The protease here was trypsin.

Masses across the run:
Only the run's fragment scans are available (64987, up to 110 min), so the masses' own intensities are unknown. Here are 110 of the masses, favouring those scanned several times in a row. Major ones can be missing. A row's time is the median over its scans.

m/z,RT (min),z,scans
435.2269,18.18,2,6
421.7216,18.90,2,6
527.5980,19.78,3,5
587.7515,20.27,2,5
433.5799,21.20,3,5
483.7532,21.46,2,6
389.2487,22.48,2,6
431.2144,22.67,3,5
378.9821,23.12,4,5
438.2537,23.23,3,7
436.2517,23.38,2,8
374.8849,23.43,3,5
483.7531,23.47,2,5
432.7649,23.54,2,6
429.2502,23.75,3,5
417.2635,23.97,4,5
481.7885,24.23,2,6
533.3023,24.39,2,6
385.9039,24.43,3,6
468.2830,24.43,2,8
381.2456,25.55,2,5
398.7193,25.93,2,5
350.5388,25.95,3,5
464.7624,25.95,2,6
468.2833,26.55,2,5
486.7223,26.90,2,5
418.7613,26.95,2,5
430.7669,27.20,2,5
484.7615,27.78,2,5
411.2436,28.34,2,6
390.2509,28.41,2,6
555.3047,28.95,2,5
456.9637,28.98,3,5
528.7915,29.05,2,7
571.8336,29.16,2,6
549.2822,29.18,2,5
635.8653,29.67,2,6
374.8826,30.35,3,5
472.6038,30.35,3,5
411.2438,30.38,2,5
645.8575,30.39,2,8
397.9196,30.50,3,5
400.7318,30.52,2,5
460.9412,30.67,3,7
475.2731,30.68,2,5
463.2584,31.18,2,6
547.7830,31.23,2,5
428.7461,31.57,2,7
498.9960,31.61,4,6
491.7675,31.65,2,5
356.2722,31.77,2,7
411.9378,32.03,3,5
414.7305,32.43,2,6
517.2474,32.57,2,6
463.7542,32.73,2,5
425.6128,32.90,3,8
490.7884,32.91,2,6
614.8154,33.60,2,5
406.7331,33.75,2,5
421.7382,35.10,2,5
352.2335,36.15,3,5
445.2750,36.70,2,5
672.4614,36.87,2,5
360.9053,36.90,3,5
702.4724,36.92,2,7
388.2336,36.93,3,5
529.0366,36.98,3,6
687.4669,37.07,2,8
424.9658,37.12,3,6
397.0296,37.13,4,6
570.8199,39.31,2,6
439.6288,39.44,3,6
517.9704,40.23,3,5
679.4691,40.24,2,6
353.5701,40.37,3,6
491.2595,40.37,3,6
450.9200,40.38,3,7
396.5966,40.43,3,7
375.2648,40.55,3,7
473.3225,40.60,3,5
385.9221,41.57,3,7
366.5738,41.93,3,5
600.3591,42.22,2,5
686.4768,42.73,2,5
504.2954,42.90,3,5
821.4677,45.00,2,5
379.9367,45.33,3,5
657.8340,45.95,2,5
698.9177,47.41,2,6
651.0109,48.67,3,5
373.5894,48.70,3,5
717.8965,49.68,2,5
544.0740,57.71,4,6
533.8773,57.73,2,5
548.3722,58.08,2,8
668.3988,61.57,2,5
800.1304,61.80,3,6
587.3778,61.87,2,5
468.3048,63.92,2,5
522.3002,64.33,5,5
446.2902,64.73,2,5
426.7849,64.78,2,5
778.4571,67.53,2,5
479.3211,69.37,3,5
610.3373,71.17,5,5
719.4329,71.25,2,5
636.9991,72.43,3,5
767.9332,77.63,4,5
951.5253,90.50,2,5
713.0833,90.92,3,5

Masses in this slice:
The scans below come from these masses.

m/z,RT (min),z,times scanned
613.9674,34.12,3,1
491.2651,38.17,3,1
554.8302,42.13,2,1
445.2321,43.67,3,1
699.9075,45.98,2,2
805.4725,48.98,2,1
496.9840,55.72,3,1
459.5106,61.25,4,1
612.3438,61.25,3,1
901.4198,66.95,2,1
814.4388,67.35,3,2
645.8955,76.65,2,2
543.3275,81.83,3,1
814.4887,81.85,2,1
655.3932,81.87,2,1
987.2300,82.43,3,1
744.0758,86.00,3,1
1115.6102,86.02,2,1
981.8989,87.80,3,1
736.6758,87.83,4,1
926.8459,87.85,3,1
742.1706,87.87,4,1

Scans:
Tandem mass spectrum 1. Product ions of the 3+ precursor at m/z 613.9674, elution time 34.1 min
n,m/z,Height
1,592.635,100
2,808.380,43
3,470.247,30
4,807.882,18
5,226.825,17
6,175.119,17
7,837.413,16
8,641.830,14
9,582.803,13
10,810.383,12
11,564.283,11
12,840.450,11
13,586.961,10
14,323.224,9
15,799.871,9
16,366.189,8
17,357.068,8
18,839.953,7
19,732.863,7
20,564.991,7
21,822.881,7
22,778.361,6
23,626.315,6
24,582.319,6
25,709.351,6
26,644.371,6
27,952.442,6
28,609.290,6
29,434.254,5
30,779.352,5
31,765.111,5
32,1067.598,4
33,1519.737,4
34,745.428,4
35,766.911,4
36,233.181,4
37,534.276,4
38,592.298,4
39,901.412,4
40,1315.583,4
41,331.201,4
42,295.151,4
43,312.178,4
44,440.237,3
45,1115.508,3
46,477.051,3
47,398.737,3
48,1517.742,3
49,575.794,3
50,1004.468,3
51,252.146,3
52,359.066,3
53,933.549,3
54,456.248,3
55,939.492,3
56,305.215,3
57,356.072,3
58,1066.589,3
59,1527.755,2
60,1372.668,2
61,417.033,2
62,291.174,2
Shortlist:
  [TMTpro]-RAEYDQM[Oxidation]WQHR (99%)
Ion assignments: 175.12 [y(1)], 312.18 [y(2)], 440.24 [y(3)], 626.32 [y(4)], 901.41 [y(6)], 331.20 [b(3)++], 939.49 [b(5)], 470.25 [b(5)++], 534.28 [b(6)++], 295.15 [y(2)-NH3], 609.29 [y(4)-NH3], 709.35 [y(5)-CH4SO], 837.41 [y(6)-CH4SO], 952.44 [y(7)-CH4SO], 1115.51 [y(8)-CH4SO], 1315.58 [y(10)-CH4SO], 644.37 [b(3)-NH3], 592.64 [precursor-CH4SO+++], 305.22 [whole tag]

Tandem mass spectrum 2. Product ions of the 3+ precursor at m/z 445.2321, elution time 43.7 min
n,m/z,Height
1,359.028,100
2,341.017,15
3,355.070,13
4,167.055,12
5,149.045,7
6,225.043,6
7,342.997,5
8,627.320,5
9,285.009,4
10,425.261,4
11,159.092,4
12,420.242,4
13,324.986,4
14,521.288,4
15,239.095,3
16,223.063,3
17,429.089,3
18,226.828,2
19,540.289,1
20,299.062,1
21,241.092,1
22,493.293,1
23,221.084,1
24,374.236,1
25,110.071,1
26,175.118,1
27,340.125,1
Shortlist:
  [TMTpro]-DTWSDHIR (90%)
Ion assignments: 175.12 [y(1)], 425.26 [y(3)], 540.29 [y(4)], 627.32 [y(5)], 420.24 [b(1)], 521.29 [b(2)], 493.29 [a(2)], 110.07 [H immonium], 159.09 [W immonium]

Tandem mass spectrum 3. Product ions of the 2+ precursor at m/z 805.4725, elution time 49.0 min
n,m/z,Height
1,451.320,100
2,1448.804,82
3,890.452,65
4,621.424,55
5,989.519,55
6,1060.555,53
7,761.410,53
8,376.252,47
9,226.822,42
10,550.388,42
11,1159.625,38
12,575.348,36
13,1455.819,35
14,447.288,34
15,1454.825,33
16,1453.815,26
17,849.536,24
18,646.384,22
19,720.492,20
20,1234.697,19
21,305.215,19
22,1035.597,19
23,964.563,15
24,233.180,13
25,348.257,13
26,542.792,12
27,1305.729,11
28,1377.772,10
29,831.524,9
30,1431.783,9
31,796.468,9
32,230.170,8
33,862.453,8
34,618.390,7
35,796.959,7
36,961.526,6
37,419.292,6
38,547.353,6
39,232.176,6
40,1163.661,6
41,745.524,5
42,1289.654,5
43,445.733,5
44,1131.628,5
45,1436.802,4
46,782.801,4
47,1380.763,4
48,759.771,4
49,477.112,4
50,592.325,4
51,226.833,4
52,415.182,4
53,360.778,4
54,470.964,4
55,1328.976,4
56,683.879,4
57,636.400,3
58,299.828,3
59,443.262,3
Shortlist:
  [TMTpro]-AAQADEVAVK[TMTpro] (99%)
Ion assignments: 451.32 [y(1)], 550.39 [y(2)], 621.42 [y(3)], 720.49 [y(4)], 849.54 [y(5)], 964.56 [y(6)], 1035.60 [y(7)], 1163.66 [y(8)], 1234.70 [y(9)], 376.25 [b(1)], 447.29 [b(2)], 575.35 [b(3)], 646.38 [b(4)], 761.41 [b(5)], 890.45 [b(6)], 989.52 [b(7)], 1060.56 [b(8)], 1159.63 [b(9)], 831.52 [y(5)-H2O], 348.26 [a(1)], 419.29 [a(2)], 547.35 [a(3)], 618.39 [a(4)], 862.45 [a(6)], 961.53 [a(7)], 1131.63 [a(9)], 796.47 [precursor-H2O++], 796.96 [precursor-NH3++], 415.18 [ADEV internal], 305.22 [whole tag]

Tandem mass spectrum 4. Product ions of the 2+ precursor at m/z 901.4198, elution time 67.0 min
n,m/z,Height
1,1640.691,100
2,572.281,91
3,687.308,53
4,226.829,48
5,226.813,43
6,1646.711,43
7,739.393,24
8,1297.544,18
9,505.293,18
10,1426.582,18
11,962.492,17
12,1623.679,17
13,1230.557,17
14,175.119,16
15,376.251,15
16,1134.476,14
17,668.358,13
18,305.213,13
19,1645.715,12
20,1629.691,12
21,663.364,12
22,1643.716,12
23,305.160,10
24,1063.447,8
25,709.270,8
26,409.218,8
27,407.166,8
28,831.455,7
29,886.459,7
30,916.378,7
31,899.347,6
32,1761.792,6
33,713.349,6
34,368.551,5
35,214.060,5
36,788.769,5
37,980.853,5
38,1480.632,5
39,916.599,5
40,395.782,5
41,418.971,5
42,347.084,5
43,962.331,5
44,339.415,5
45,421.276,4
Shortlist:
  [TMTpro]-AEYAFNDDYSFR (99%)
Ion assignments: 175.12 [y(1)], 409.22 [y(3)], 572.28 [y(4)], 687.31 [y(5)], 916.38 [y(7)], 1063.45 [y(8)], 1134.48 [y(9)], 1297.54 [y(10)], 1426.58 [y(11)], 376.25 [b(1)], 505.29 [b(2)], 668.36 [b(3)], 739.39 [b(4)], 886.46 [b(5)], 1230.56 [b(8)], 305.16 [y(2)-NH3], 899.35 [y(7)-NH3], 305.21 [whole tag]

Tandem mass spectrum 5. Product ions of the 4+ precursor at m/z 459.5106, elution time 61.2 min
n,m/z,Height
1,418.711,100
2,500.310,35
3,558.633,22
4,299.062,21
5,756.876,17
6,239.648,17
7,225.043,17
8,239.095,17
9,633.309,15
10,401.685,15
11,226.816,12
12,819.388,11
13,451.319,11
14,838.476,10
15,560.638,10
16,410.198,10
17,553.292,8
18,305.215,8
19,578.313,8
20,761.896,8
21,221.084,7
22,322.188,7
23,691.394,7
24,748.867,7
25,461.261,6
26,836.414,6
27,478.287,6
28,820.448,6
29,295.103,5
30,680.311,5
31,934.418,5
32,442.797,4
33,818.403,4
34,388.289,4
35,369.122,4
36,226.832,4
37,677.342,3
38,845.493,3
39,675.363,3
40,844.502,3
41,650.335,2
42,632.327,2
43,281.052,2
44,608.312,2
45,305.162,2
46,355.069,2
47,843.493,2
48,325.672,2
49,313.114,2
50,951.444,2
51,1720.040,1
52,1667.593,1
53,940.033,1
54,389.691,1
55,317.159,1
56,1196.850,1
Shortlist:
  [TMTpro]-FK[TMTpro]DWGDRFR (99%)
Ion assignments: 322.19 [y(2)], 478.29 [y(3)], 239.65 [y(3)++], 650.34 [y(5)], 325.67 [y(5)++], 836.41 [y(6)], 418.71 [y(6)++], 951.44 [y(7)], 442.80 [b(2)++], 500.31 [b(3)++], 305.16 [y(2)-NH3], 461.26 [y(3)-NH3], 632.33 [y(5)-H2O], 633.31 [y(5)-NH3], 317.16 [y(5)-NH3++], 818.40 [y(6)-H2O], 819.39 [y(6)-NH3], 410.20 [y(6)-NH3++], 934.42 [y(7)-NH3], 305.22 [whole tag]

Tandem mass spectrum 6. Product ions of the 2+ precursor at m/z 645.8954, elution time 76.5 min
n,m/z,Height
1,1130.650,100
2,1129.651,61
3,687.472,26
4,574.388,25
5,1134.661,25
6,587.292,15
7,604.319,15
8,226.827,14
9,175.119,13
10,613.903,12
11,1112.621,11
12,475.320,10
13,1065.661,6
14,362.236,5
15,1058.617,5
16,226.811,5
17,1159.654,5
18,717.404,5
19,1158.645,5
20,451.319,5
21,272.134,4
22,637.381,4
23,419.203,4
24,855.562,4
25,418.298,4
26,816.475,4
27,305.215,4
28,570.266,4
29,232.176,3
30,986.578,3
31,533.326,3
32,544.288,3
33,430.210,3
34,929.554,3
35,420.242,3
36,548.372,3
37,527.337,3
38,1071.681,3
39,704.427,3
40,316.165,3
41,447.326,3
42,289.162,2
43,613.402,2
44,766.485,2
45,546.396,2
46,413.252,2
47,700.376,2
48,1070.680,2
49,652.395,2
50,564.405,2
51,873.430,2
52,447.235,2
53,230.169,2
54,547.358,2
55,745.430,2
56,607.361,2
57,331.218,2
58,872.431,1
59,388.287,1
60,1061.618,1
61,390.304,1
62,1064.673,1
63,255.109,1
Shortlist:
  [TMTpro]-GLVIPAFNR (99%)
Ion assignments: 175.12 [y(1)], 289.16 [y(2)], 604.32 [y(5)], 717.40 [y(6)], 816.48 [y(7)], 929.55 [y(8)], 362.24 [b(1)], 475.32 [b(2)], 574.39 [b(3)], 687.47 [b(4)], 855.56 [b(6)], 272.13 [y(2)-NH3], 419.20 [y(3)-NH3], 587.29 [y(5)-NH3], 700.38 [y(6)-NH3], 447.33 [a(2)], 546.40 [a(3)], 637.38 [precursor-NH3++], 316.17 [PAF internal], 430.21 [PAFN internal], 305.22 [whole tag]

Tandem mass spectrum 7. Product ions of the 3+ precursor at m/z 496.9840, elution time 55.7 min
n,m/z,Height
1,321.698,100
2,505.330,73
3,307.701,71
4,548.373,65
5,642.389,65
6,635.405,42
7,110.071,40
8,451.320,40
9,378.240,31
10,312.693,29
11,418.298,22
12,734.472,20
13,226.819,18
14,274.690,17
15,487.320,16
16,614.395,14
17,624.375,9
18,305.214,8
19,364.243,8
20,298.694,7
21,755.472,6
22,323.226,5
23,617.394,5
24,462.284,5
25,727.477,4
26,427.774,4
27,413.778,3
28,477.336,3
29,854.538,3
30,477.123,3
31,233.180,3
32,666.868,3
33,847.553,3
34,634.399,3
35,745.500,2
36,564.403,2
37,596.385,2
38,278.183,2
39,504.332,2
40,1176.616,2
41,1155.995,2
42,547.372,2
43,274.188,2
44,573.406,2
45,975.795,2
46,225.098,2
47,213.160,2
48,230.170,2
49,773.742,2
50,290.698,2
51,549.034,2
Shortlist:
  [TMTpro]-ISHLVSPK[TMTpro] (99%)
Ion assignments: 451.32 [y(1)], 548.37 [y(2)], 274.69 [y(2)++], 635.41 [y(3)], 734.47 [y(4)], 847.55 [y(5)], 418.30 [b(1)], 505.33 [b(2)], 642.39 [b(3)], 321.70 [b(3)++], 755.47 [b(4)], 378.24 [b(4)++], 854.54 [b(5)], 427.77 [b(5)++], 617.39 [y(3)-H2O], 487.32 [b(2)-H2O], 624.38 [b(3)-H2O], 312.69 [b(3)-H2O++], 462.28 [b(6)-H2O++], 477.34 [a(2)], 614.40 [a(3)], 727.48 [a(4)], 213.16 [LV internal], 225.10 [SH internal], 110.07 [H immonium], 305.21 [whole tag]

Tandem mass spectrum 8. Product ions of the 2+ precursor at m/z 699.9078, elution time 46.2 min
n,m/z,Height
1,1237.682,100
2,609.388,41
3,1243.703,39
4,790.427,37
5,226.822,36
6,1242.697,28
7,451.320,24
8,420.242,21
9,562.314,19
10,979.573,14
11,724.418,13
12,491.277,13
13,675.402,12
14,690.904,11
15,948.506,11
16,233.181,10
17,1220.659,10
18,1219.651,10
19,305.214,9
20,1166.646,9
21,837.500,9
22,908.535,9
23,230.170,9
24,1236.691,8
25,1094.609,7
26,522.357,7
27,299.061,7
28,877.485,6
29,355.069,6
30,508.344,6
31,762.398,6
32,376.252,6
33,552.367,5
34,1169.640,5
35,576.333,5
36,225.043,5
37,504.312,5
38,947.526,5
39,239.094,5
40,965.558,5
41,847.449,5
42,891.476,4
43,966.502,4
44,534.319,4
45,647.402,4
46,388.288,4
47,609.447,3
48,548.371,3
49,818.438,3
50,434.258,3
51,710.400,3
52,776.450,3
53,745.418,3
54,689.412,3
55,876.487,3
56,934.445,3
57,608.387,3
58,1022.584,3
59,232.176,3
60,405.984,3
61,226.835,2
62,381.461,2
Shortlist:
  [TMTpro]-DAALDGTK[TMTpro] (99%)
Ion assignments: 451.32 [y(1)], 552.37 [y(2)], 609.39 [y(3)], 724.42 [y(4)], 837.50 [y(5)], 908.54 [y(6)], 979.57 [y(7)], 420.24 [b(1)], 491.28 [b(2)], 562.31 [b(3)], 675.40 [b(4)], 790.43 [b(5)], 847.45 [b(6)], 534.32 [a(3)], 647.40 [a(4)], 690.90 [precursor-H2O++], 305.21 [whole tag]
Probably co-isolated: [TMTpro]-EAALSDGK[TMTpro], charge 2, m/z 699.91; its peaks: 508.34 [y(2)], 576.33 [b(3)], 689.41 [b(4)], 710.40 [y(4)], 776.45 [b(5)], 891.48 [b(6)], 965.56 [y(7)]

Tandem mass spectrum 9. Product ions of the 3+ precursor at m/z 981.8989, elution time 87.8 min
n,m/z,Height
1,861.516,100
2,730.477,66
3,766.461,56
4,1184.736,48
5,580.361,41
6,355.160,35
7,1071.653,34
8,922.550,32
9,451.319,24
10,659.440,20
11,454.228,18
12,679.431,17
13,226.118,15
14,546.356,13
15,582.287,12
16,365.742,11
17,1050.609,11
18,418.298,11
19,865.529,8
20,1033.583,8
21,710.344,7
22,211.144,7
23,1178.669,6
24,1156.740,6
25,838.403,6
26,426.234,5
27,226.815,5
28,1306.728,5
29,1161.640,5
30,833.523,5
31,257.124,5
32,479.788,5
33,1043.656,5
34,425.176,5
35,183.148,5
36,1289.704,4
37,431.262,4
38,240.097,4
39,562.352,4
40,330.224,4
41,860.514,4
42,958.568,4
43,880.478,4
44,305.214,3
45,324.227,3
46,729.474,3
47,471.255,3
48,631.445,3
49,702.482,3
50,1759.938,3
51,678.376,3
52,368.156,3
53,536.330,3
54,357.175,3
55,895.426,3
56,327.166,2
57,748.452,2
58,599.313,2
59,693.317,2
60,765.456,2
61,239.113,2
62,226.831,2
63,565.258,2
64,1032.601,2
Shortlist:
  [TMTpro]-LQLAMPLLPQEVQQQGVSVEK[TMTpro] (99%)
Ion assignments: 451.32 [y(1)], 580.36 [y(2)], 679.43 [y(3)], 766.46 [y(4)], 865.53 [y(5)], 922.55 [y(6)], 1050.61 [y(7)], 1178.67 [y(8)], 1306.73 [y(9)], 1759.94 [y(13)], 880.48 [y(13)++], 418.30 [b(1)], 546.36 [b(2)], 659.44 [b(3)], 730.48 [b(4)], 861.52 [b(5)], 958.57 [b(6)], 1071.65 [b(7)], 1184.74 [b(8)], 562.35 [y(2)-H2O], 748.45 [y(4)-H2O], 1032.60 [y(7)-H2O], 1033.58 [y(7)-NH3], 1161.64 [y(8)-NH3], 1289.70 [y(9)-NH3], 631.45 [a(3)], 702.48 [a(4)], 833.52 [a(5)], 1043.66 [a(7)], 1156.74 [a(8)], 183.15 [PL-CO internal], 211.14 [PL internal], 226.12 [PQ internal], 257.12 [QQ internal], 324.23 [PLL internal], 355.16 [PQE internal], 357.18 [QEV internal], 454.23 [PQEV internal], 582.29 [PQEVQ internal], 678.38 [PLLPQE internal], 710.34 [PQEVQQ internal], 305.21 [whole tag]

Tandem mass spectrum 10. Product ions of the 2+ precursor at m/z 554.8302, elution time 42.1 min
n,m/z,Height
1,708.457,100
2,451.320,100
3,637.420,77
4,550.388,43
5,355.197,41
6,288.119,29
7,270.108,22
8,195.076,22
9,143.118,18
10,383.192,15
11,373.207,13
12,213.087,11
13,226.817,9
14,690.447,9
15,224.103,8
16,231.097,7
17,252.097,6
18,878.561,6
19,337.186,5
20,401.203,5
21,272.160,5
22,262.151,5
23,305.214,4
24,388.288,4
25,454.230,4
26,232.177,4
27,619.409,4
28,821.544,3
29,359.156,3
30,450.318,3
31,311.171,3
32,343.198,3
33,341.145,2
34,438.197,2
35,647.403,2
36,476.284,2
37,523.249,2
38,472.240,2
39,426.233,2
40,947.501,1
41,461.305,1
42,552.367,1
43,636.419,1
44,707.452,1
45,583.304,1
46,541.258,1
Shortlist:
  ETGIASVK[TMTpro] (99%)
Ion assignments: 451.32 [y(1)], 550.39 [y(2)], 637.42 [y(3)], 708.46 [y(4)], 821.54 [y(5)], 878.56 [y(6)], 231.10 [b(2)], 288.12 [b(3)], 401.20 [b(4)], 472.24 [b(5)], 619.41 [y(3)-H2O], 690.45 [y(4)-H2O], 213.09 [b(2)-H2O], 270.11 [b(3)-H2O], 383.19 [b(4)-H2O], 454.23 [b(5)-H2O], 541.26 [b(6)-H2O], 373.21 [a(4)], 272.16 [TGI internal], 343.20 [TGIA internal], 305.21 [whole tag]

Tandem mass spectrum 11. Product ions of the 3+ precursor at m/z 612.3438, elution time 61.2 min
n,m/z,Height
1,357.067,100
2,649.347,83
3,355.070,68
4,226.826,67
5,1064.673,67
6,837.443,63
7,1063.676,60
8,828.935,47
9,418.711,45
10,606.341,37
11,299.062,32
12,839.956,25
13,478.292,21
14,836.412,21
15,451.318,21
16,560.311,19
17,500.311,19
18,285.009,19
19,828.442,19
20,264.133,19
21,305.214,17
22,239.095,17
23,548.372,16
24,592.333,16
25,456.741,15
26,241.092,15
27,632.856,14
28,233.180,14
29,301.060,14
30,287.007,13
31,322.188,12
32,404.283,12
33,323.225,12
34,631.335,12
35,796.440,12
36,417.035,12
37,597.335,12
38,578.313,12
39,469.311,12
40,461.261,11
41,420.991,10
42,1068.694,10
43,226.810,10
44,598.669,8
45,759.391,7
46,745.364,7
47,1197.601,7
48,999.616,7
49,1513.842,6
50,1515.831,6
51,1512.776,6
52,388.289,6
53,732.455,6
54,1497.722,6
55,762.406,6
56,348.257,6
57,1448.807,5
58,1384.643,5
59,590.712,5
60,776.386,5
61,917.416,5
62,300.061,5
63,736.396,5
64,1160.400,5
The same neutral mass as scan 5, at another charge and at about the same time. Recurring here: scan 5's b(3)++, y(2), y(3), y(6) and y(6)++.
Shortlist:
  [TMTpro]-FK[TMTpro]DWGDRFR (80%)
Ion assignments: 322.19 [y(2)], 478.29 [y(3)], 836.41 [y(6)], 418.71 [y(6)++], 999.62 [b(3)], 500.31 [b(3)++], 1513.84 [b(7)], 461.26 [y(3)-NH3], 606.34 [precursor-H2O+++], 305.21 [whole tag]

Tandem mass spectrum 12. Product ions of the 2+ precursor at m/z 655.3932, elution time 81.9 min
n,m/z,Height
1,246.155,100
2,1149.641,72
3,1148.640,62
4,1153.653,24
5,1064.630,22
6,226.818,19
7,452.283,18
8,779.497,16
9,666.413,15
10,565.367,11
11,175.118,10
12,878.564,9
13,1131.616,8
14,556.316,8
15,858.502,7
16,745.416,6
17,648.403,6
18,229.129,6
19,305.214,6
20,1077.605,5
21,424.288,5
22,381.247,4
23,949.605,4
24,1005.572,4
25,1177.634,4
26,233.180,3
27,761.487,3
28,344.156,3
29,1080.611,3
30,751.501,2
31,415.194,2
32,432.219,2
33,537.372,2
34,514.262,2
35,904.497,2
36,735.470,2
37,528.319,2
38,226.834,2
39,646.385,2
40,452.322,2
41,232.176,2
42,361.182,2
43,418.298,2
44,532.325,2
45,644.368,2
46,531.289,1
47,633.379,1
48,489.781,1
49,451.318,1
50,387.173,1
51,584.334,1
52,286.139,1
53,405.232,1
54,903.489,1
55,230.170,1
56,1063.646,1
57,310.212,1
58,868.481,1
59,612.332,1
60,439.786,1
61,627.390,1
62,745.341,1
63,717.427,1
Shortlist:
  [TMTpro]-FITLVADAR (99%)
Ion assignments: 175.12 [y(1)], 246.16 [y(2)], 361.18 [y(3)], 432.22 [y(4)], 531.29 [y(5)], 644.37 [y(6)], 745.42 [y(7)], 858.50 [y(8)], 452.28 [b(1)], 565.37 [b(2)], 666.41 [b(3)], 779.50 [b(4)], 878.56 [b(5)], 949.61 [b(6)], 1064.63 [b(7)], 229.13 [y(2)-NH3], 344.16 [y(3)-NH3], 415.19 [y(4)-NH3], 514.26 [y(5)-NH3], 648.40 [b(3)-H2O], 761.49 [b(4)-H2O], 424.29 [a(1)], 537.37 [a(2)], 751.50 [a(4)], 646.39 [precursor-H2O++], 286.14 [VAD internal], 305.21 [whole tag]

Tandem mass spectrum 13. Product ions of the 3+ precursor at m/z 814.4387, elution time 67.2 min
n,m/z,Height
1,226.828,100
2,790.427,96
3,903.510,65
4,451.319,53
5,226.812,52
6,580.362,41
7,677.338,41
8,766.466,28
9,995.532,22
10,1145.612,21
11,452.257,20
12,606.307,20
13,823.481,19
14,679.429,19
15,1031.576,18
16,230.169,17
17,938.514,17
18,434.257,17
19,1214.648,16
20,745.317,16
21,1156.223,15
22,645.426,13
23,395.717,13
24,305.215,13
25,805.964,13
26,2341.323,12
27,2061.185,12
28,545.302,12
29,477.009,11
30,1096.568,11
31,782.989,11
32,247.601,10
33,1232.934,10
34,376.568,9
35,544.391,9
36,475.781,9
Shortlist:
  [TMTpro]-EGDALLQGGSLTGN[Deamidated]GSVEK[TMTpro] (99%)
Ion assignments: 451.32 [y(1)], 580.36 [y(2)], 679.43 [y(3)], 766.47 [y(4)], 823.48 [y(5)], 938.51 [y(6)], 995.53 [y(7)], 1096.57 [y(8)], 434.26 [b(1)], 606.31 [b(3)], 677.34 [b(4)], 790.43 [b(5)], 903.51 [b(6)], 1031.58 [b(7)], 1145.61 [b(9)], 1214.65 [b(10)-H2O], 305.22 [whole tag]

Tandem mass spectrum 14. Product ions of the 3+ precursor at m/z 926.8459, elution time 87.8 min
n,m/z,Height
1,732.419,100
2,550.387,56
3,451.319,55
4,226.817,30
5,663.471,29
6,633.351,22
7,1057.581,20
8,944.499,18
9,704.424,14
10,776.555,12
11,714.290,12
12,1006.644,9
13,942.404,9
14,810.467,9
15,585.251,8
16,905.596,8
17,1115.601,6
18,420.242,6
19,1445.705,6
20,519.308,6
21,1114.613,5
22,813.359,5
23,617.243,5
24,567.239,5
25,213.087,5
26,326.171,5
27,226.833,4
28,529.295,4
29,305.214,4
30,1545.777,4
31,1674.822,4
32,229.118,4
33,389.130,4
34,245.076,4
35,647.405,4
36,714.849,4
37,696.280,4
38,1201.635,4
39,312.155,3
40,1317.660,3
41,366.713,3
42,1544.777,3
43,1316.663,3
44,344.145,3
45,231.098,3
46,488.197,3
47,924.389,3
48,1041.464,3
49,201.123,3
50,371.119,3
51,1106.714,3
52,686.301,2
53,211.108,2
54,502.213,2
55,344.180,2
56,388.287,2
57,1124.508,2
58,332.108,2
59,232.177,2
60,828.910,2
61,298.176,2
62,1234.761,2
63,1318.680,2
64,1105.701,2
Shortlist:
  [TMTpro]-DVNVPDIGSDEVEVTEILVK[TMTpro] (99%)
Ion assignments: 451.32 [y(1)], 550.39 [y(2)], 663.47 [y(3)], 776.56 [y(4)], 905.60 [y(5)], 1006.64 [y(6)], 1234.76 [y(8)], 420.24 [b(1)], 519.31 [b(2)], 633.35 [b(3)], 732.42 [b(4)], 944.50 [b(6)], 1057.58 [b(7)], 1114.61 [b(8)], 1201.64 [b(9)], 1316.66 [b(10)], 1445.71 [b(11)], 1544.78 [b(12)], 704.42 [a(4)], 201.12 [VT internal], 213.09 [PD internal], 229.12 [DI internal], 231.10 [TE internal], 245.08 [DE internal], 312.16 [VPD internal], 326.17 [PDI internal], 332.11 [SDE internal], 344.15 [DEV internal], 344.18 [TEI internal], 389.13 [GSDE internal], 585.25 [PDIGSD internal], 305.21 [whole tag], 1317.66 [b(10) isotope], 1545.78 [b(12) isotope]

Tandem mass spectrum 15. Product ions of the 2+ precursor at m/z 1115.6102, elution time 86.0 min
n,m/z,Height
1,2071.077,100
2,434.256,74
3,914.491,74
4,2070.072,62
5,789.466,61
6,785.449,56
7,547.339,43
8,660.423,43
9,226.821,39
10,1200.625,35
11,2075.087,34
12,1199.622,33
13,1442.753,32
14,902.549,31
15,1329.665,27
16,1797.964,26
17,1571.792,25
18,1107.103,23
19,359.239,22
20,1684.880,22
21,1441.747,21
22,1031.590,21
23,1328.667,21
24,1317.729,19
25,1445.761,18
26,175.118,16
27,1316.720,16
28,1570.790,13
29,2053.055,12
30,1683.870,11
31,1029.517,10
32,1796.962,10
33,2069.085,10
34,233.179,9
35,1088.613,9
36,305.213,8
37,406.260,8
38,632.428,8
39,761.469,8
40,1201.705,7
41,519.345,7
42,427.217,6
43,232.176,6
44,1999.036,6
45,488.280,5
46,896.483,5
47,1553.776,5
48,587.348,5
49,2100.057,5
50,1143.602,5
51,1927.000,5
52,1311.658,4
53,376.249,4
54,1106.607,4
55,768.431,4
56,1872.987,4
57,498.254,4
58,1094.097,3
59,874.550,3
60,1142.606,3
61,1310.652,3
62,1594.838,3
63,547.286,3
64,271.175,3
Shortlist:
  [TMTpro]-ELLEIEGLDEPTVEALR (99%)
Ion assignments: 175.12 [y(1)], 359.24 [y(3)], 488.28 [y(4)], 587.35 [y(5)], 785.45 [y(7)], 914.49 [y(8)], 1029.52 [y(9)], 1142.61 [y(10)], 1199.62 [y(11)], 1328.67 [y(12)], 1441.75 [y(13)], 1570.79 [y(14)], 1683.87 [y(15)], 1796.96 [y(16)], 434.26 [b(1)], 547.34 [b(2)], 660.42 [b(3)], 789.47 [b(4)], 902.55 [b(5)], 1031.59 [b(6)], 1088.61 [b(7)], 1201.71 [b(8)], 1316.72 [b(9)], 1445.76 [b(10)], 271.18 [y(2)-NH3], 896.48 [y(8)-H2O], 1310.65 [y(12)-H2O], 1553.78 [y(14)-NH3], 406.26 [a(1)], 519.35 [a(2)], 632.43 [a(3)], 761.47 [a(4)], 874.55 [a(5)], 1106.61 [precursor-H2O++], 1107.10 [precursor-NH3++], 427.22 [EPTV internal], 498.25 [PTVEA internal], 305.21 [whole tag], 1143.60 [y(10) isotope], 1200.63 [y(11) isotope], 1311.66 [y(12)-H2O isotope], 1317.73 [b(9) isotope], 1329.67 [y(12) isotope], 1442.75 [y(13) isotope], 1571.79 [y(14) isotope]

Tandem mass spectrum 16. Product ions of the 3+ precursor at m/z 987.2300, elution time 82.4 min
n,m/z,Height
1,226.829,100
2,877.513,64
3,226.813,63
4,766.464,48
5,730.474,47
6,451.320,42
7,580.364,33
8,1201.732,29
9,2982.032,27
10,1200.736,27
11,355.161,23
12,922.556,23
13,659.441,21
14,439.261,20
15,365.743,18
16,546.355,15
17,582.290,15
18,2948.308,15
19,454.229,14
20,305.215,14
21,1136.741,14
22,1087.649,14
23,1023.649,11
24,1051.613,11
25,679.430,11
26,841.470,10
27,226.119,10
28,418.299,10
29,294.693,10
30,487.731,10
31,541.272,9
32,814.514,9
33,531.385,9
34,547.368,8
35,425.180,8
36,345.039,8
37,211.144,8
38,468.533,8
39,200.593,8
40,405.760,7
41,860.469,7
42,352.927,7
Relative to scan 9, this peptide measures about 15.99 Da heavier. Recurring here: that scan's b(2), b(3), b(4), y(1), y(2), y(3), y(4) and y(6). Shifted by that mass: scan 9's b(5) to 877.51, b(7) to 1087.65, b(8) to 1200.74.
Shortlist:
  [TMTpro]-LQLAM[Oxidation]PLLPQEVQQQGVSVEK[TMTpro] (99%)
Ion assignments: 451.32 [y(1)], 580.36 [y(2)], 679.43 [y(3)], 766.46 [y(4)], 922.56 [y(6)], 418.30 [b(1)], 546.36 [b(2)], 659.44 [b(3)], 730.47 [b(4)], 877.51 [b(5)], 1087.65 [b(7)], 1200.74 [b(8)], 1023.65 [b(7)-CH4SO], 1136.74 [b(8)-CH4SO], 211.14 [PL internal], 226.12 [PQ internal], 355.16 [PQE internal], 454.23 [PQEV internal], 582.29 [PQEVQ internal], 305.22 [whole tag], 1201.73 [b(8) isotope]

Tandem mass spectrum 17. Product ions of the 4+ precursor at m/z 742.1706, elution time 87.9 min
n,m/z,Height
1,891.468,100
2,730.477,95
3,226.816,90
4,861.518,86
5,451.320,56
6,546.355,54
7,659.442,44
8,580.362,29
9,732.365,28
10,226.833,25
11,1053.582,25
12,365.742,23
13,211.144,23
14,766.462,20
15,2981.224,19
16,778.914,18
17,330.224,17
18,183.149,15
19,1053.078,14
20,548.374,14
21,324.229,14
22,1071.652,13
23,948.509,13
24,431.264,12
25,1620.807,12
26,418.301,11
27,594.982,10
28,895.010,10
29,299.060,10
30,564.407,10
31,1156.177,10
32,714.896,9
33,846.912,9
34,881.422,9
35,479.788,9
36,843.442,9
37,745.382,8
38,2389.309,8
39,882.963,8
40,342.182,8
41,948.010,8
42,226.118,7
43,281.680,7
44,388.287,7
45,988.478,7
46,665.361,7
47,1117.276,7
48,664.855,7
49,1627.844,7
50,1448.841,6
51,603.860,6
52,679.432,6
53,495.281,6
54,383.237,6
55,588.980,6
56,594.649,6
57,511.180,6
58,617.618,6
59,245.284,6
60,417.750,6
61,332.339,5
Compared with scan 9, the neutral mass is about 21.98 Da heavier. Shared peaks include that scan's b(3), b(4), b(5), b(7), y(1), y(2), y(3) and y(4). Shifted by that mass, divided by the ion's charge: scan 9's y(13)++ to 891.47.
Shortlist:
  [TMTpro]-LQLAMPLLPQEVQQQGVSVEK[TMTpro] plus a sodium ion in place of a proton (+21.982 Da), site not determined (90%)
Ion assignments: 451.32 [y(1)], 580.36 [y(2)], 679.43 [y(3)], 766.46 [y(4)], 778.91 [y(11)++], 891.47 [y(13)++], 948.01 [y(14)++], 1053.08 [y(16)++], 418.30 [b(1)], 546.36 [b(2)], 659.44 [b(3)], 730.48 [b(4)], 861.52 [b(5)], 1071.65 [b(7)], 281.68 [y(2)-H2O++], 882.96 [y(13)-NH3++], 183.15 [PL-CO internal], 211.14 [PL internal], 226.12 [PQ internal], 324.23 [PLL internal], 342.18 [MPL internal], 948.51 [y(14)++ isotope], 1053.58 [y(16)++ isotope]

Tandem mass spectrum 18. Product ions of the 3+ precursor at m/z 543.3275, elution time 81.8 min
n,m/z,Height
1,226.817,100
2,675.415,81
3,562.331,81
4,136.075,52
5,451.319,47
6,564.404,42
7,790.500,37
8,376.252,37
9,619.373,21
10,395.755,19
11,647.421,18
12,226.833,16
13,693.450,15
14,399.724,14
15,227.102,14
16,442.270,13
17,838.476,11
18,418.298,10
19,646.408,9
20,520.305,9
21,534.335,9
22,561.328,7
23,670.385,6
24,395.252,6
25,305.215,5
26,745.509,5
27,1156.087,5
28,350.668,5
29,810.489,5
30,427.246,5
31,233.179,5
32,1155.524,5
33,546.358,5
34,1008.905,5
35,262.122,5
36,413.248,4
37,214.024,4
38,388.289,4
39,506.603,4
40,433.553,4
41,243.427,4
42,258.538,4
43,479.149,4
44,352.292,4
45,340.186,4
Shortlist:
  [TMTpro]-AWIYPELK[TMTpro] (99%)
Ion assignments: 451.32 [y(1)], 564.40 [y(2)], 693.45 [y(3)], 790.50 [y(4)], 395.76 [y(4)++], 376.25 [b(1)], 562.33 [b(2)], 675.42 [b(3)], 838.48 [b(4)], 534.34 [a(2)], 647.42 [a(3)], 810.49 [a(4)], 227.10 [PE internal], 340.19 [PEL internal], 136.08 [Y immonium], 305.22 [whole tag]

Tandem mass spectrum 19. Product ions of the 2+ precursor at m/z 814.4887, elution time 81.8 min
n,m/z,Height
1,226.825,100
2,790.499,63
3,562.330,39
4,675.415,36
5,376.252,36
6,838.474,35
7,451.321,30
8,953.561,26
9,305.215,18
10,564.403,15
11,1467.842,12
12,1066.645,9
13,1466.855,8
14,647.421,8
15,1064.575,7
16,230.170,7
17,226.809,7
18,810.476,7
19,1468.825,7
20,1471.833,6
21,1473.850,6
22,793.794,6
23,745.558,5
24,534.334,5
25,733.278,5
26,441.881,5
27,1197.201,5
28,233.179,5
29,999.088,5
Same neutral mass as scan 18, in a different charge state and at about the same time. Recurring here: that scan's b(1), b(2), b(3), b(4), y(1), y(2) and y(4).
Shortlist:
  [TMTpro]-AWIYPELK[TMTpro] (99%)
Ion assignments: 451.32 [y(1)], 564.40 [y(2)], 790.50 [y(4)], 953.56 [y(5)], 1066.65 [y(6)], 376.25 [b(1)], 562.33 [b(2)], 675.42 [b(3)], 838.47 [b(4)], 1064.58 [b(6)], 534.33 [a(2)], 647.42 [a(3)], 305.22 [whole tag]

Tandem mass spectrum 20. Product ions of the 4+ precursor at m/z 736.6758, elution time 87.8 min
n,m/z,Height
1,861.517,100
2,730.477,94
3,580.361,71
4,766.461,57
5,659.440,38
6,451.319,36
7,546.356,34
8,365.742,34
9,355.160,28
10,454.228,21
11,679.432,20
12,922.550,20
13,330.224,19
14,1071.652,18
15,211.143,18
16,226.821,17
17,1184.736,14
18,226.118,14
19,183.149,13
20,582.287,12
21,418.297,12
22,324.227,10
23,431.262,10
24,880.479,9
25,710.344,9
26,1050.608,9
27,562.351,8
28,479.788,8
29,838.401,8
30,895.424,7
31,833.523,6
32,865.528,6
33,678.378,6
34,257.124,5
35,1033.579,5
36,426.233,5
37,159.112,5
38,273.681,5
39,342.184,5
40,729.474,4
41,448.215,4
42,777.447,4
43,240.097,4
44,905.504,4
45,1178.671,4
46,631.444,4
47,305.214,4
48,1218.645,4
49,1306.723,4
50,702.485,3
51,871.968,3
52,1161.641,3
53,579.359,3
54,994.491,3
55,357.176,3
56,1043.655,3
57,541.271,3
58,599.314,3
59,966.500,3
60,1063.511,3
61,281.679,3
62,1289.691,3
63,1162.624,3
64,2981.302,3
Same neutral mass as scan 9, in a different charge state and at about the same time. Recurring here: scan 9's y(3), y(4), y(5), y(6), y(7), y(8), y(9) and y(13)++.
Shortlist:
  [TMTpro]-LQLAMPLLPQEVQQQGVSVEK[TMTpro] (99%)
Ion assignments: 451.32 [y(1)], 580.36 [y(2)], 679.43 [y(3)], 766.46 [y(4)], 865.53 [y(5)], 922.55 [y(6)], 1050.61 [y(7)], 1178.67 [y(8)], 1306.72 [y(9)], 880.48 [y(13)++], 418.30 [b(1)], 546.36 [b(2)], 659.44 [b(3)], 730.48 [b(4)], 861.52 [b(5)], 1071.65 [b(7)], 1184.74 [b(8)], 562.35 [y(2)-H2O], 281.68 [y(2)-H2O++], 1033.58 [y(7)-NH3], 1161.64 [y(8)-NH3], 1289.69 [y(9)-NH3], 871.97 [y(13)-NH3++], 631.44 [a(3)], 702.49 [a(4)], 833.52 [a(5)], 1043.66 [a(7)], 183.15 [PL-CO internal], 211.14 [PL internal], 226.12 [PQ internal], 257.12 [QQ internal], 324.23 [PLL internal], 342.18 [MPL internal], 355.16 [PQE internal], 357.18 [QEV internal], 454.23 [PQEV internal], 582.29 [PQEVQ internal], 678.38 [PLLPQE internal], 710.34 [PQEVQQ internal], 305.21 [whole tag]

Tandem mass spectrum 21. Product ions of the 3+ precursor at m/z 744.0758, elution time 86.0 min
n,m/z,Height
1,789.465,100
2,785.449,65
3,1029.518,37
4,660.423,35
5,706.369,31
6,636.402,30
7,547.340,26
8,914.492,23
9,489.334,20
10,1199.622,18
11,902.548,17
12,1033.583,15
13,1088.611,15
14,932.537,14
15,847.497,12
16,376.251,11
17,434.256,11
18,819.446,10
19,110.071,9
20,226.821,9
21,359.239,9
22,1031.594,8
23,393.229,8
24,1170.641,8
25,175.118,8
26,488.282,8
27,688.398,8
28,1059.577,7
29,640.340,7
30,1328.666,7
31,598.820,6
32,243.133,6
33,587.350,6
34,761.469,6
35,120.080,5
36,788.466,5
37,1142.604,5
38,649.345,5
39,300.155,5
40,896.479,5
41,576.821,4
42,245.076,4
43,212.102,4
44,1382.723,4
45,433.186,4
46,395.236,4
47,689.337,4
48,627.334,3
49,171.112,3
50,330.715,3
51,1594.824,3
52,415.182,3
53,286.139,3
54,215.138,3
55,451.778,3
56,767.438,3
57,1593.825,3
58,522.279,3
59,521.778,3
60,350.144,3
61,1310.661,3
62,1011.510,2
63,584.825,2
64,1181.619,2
Same neutral mass as scan 15, at another charge and at about the same time. Shared peaks include that scan's y(4), y(5), y(7), y(8), y(9), y(10), y(11) and y(12).
Shortlist:
  [TMTpro]-ELLEIEGLDEPTVEALR (99%)
Ion assignments: 175.12 [y(1)], 359.24 [y(3)], 488.28 [y(4)], 587.35 [y(5)], 688.40 [y(6)], 785.45 [y(7)], 393.23 [y(7)++], 914.49 [y(8)], 1029.52 [y(9)], 1142.60 [y(10)], 1199.62 [y(11)], 1328.67 [y(12)], 434.26 [b(1)], 547.34 [b(2)], 660.42 [b(3)], 789.47 [b(4)], 902.55 [b(5)], 1031.59 [b(6)], 1088.61 [b(7)], 767.44 [y(7)-H2O], 896.48 [y(8)-H2O], 1011.51 [y(9)-H2O], 1181.62 [y(11)-H2O], 1310.66 [y(12)-H2O], 761.47 [a(4)], 171.11 [GL internal], 215.14 [LE-CO internal], 243.13 [LE internal], 245.08 [DE internal], 286.14 [GLD internal], 300.16 [IEG internal], 415.18 [EGLD internal]

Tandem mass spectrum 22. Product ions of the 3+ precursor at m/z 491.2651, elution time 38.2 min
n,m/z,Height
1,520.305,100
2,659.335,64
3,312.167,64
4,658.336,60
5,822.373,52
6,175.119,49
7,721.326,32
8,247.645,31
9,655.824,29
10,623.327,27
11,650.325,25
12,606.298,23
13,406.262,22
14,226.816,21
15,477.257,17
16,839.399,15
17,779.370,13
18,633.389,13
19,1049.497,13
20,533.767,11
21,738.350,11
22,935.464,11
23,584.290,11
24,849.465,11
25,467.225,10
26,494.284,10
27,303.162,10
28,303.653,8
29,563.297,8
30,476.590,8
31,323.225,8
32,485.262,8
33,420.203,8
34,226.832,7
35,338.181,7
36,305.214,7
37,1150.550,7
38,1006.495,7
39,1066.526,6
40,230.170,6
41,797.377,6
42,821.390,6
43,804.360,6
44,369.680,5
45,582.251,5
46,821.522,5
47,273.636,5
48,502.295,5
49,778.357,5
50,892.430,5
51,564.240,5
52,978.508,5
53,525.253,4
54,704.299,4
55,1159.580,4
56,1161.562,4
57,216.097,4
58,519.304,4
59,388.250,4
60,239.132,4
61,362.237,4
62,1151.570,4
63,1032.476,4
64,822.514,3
Shortlist:
  [TMTpro]-TNITDEYRR (99%)
Ion assignments: 175.12 [y(1)], 494.28 [y(3)], 247.65 [y(3)++], 623.33 [y(4)], 312.17 [y(4)++], 738.35 [y(5)], 369.68 [y(5)++], 839.40 [y(6)], 420.20 [y(6)++], 1066.53 [y(8)], 533.77 [y(8)++], 406.26 [b(1)], 520.31 [b(2)], 633.39 [b(3)], 849.47 [b(5)], 978.51 [b(6)], 477.26 [y(3)-NH3], 239.13 [y(3)-NH3++], 606.30 [y(4)-NH3], 303.16 [y(4)-H2O++], 303.65 [y(4)-NH3++], 721.33 [y(5)-NH3], 821.39 [y(6)-H2O], 822.37 [y(6)-NH3], 935.46 [y(7)-NH3], 1049.50 [y(8)-NH3], 525.25 [y(8)-NH3++], 502.30 [b(2)-H2O], 485.26 [precursor-H2O+++], 564.24 [DEYR internal], 305.21 [whole tag]

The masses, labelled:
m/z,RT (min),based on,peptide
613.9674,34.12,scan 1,[TMTpro]-RAEYDQM[Oxidation]WQHR
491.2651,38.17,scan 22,[TMTpro]-TNITDEYRR
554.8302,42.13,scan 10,ETGIASVK[TMTpro]
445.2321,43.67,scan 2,[TMTpro]-DTWSDHIR
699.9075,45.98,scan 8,[TMTpro]-DAALDGTK[TMTpro]
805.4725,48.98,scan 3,[TMTpro]-AAQADEVAVK[TMTpro]
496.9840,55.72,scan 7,[TMTpro]-ISHLVSPK[TMTpro]
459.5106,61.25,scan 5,[TMTpro]-FK[TMTpro]DWGDRFR
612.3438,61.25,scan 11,[TMTpro]-FK[TMTpro]DWGDRFR (uncertain)
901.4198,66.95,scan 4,[TMTpro]-AEYAFNDDYSFR
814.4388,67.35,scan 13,[TMTpro]-EGDALLQGGSLTGN[Deamidated]GSVEK[TMTpro]
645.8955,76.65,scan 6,[TMTpro]-GLVIPAFNR
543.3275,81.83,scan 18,[TMTpro]-AWIYPELK[TMTpro]
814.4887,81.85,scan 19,[TMTpro]-AWIYPELK[TMTpro]
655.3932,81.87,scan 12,[TMTpro]-FITLVADAR
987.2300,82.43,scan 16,[TMTpro]-LQLAM[Oxidation]PLLPQEVQQQGVSVEK[TMTpro]
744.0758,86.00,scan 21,[TMTpro]-ELLEIEGLDEPTVEALR
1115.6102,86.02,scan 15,[TMTpro]-ELLEIEGLDEPTVEALR
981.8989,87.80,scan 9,[TMTpro]-LQLAMPLLPQEVQQQGVSVEK[TMTpro]
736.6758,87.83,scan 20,[TMTpro]-LQLAMPLLPQEVQQQGVSVEK[TMTpro]
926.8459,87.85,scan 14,[TMTpro]-DVNVPDIGSDEVEVTEILVK[TMTpro]
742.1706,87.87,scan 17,"[TMTpro]-LQLAMPLLPQEVQQQGVSVEK[TMTpro] plus a sodium ion in place of a proton (+21.982 Da), site not determined"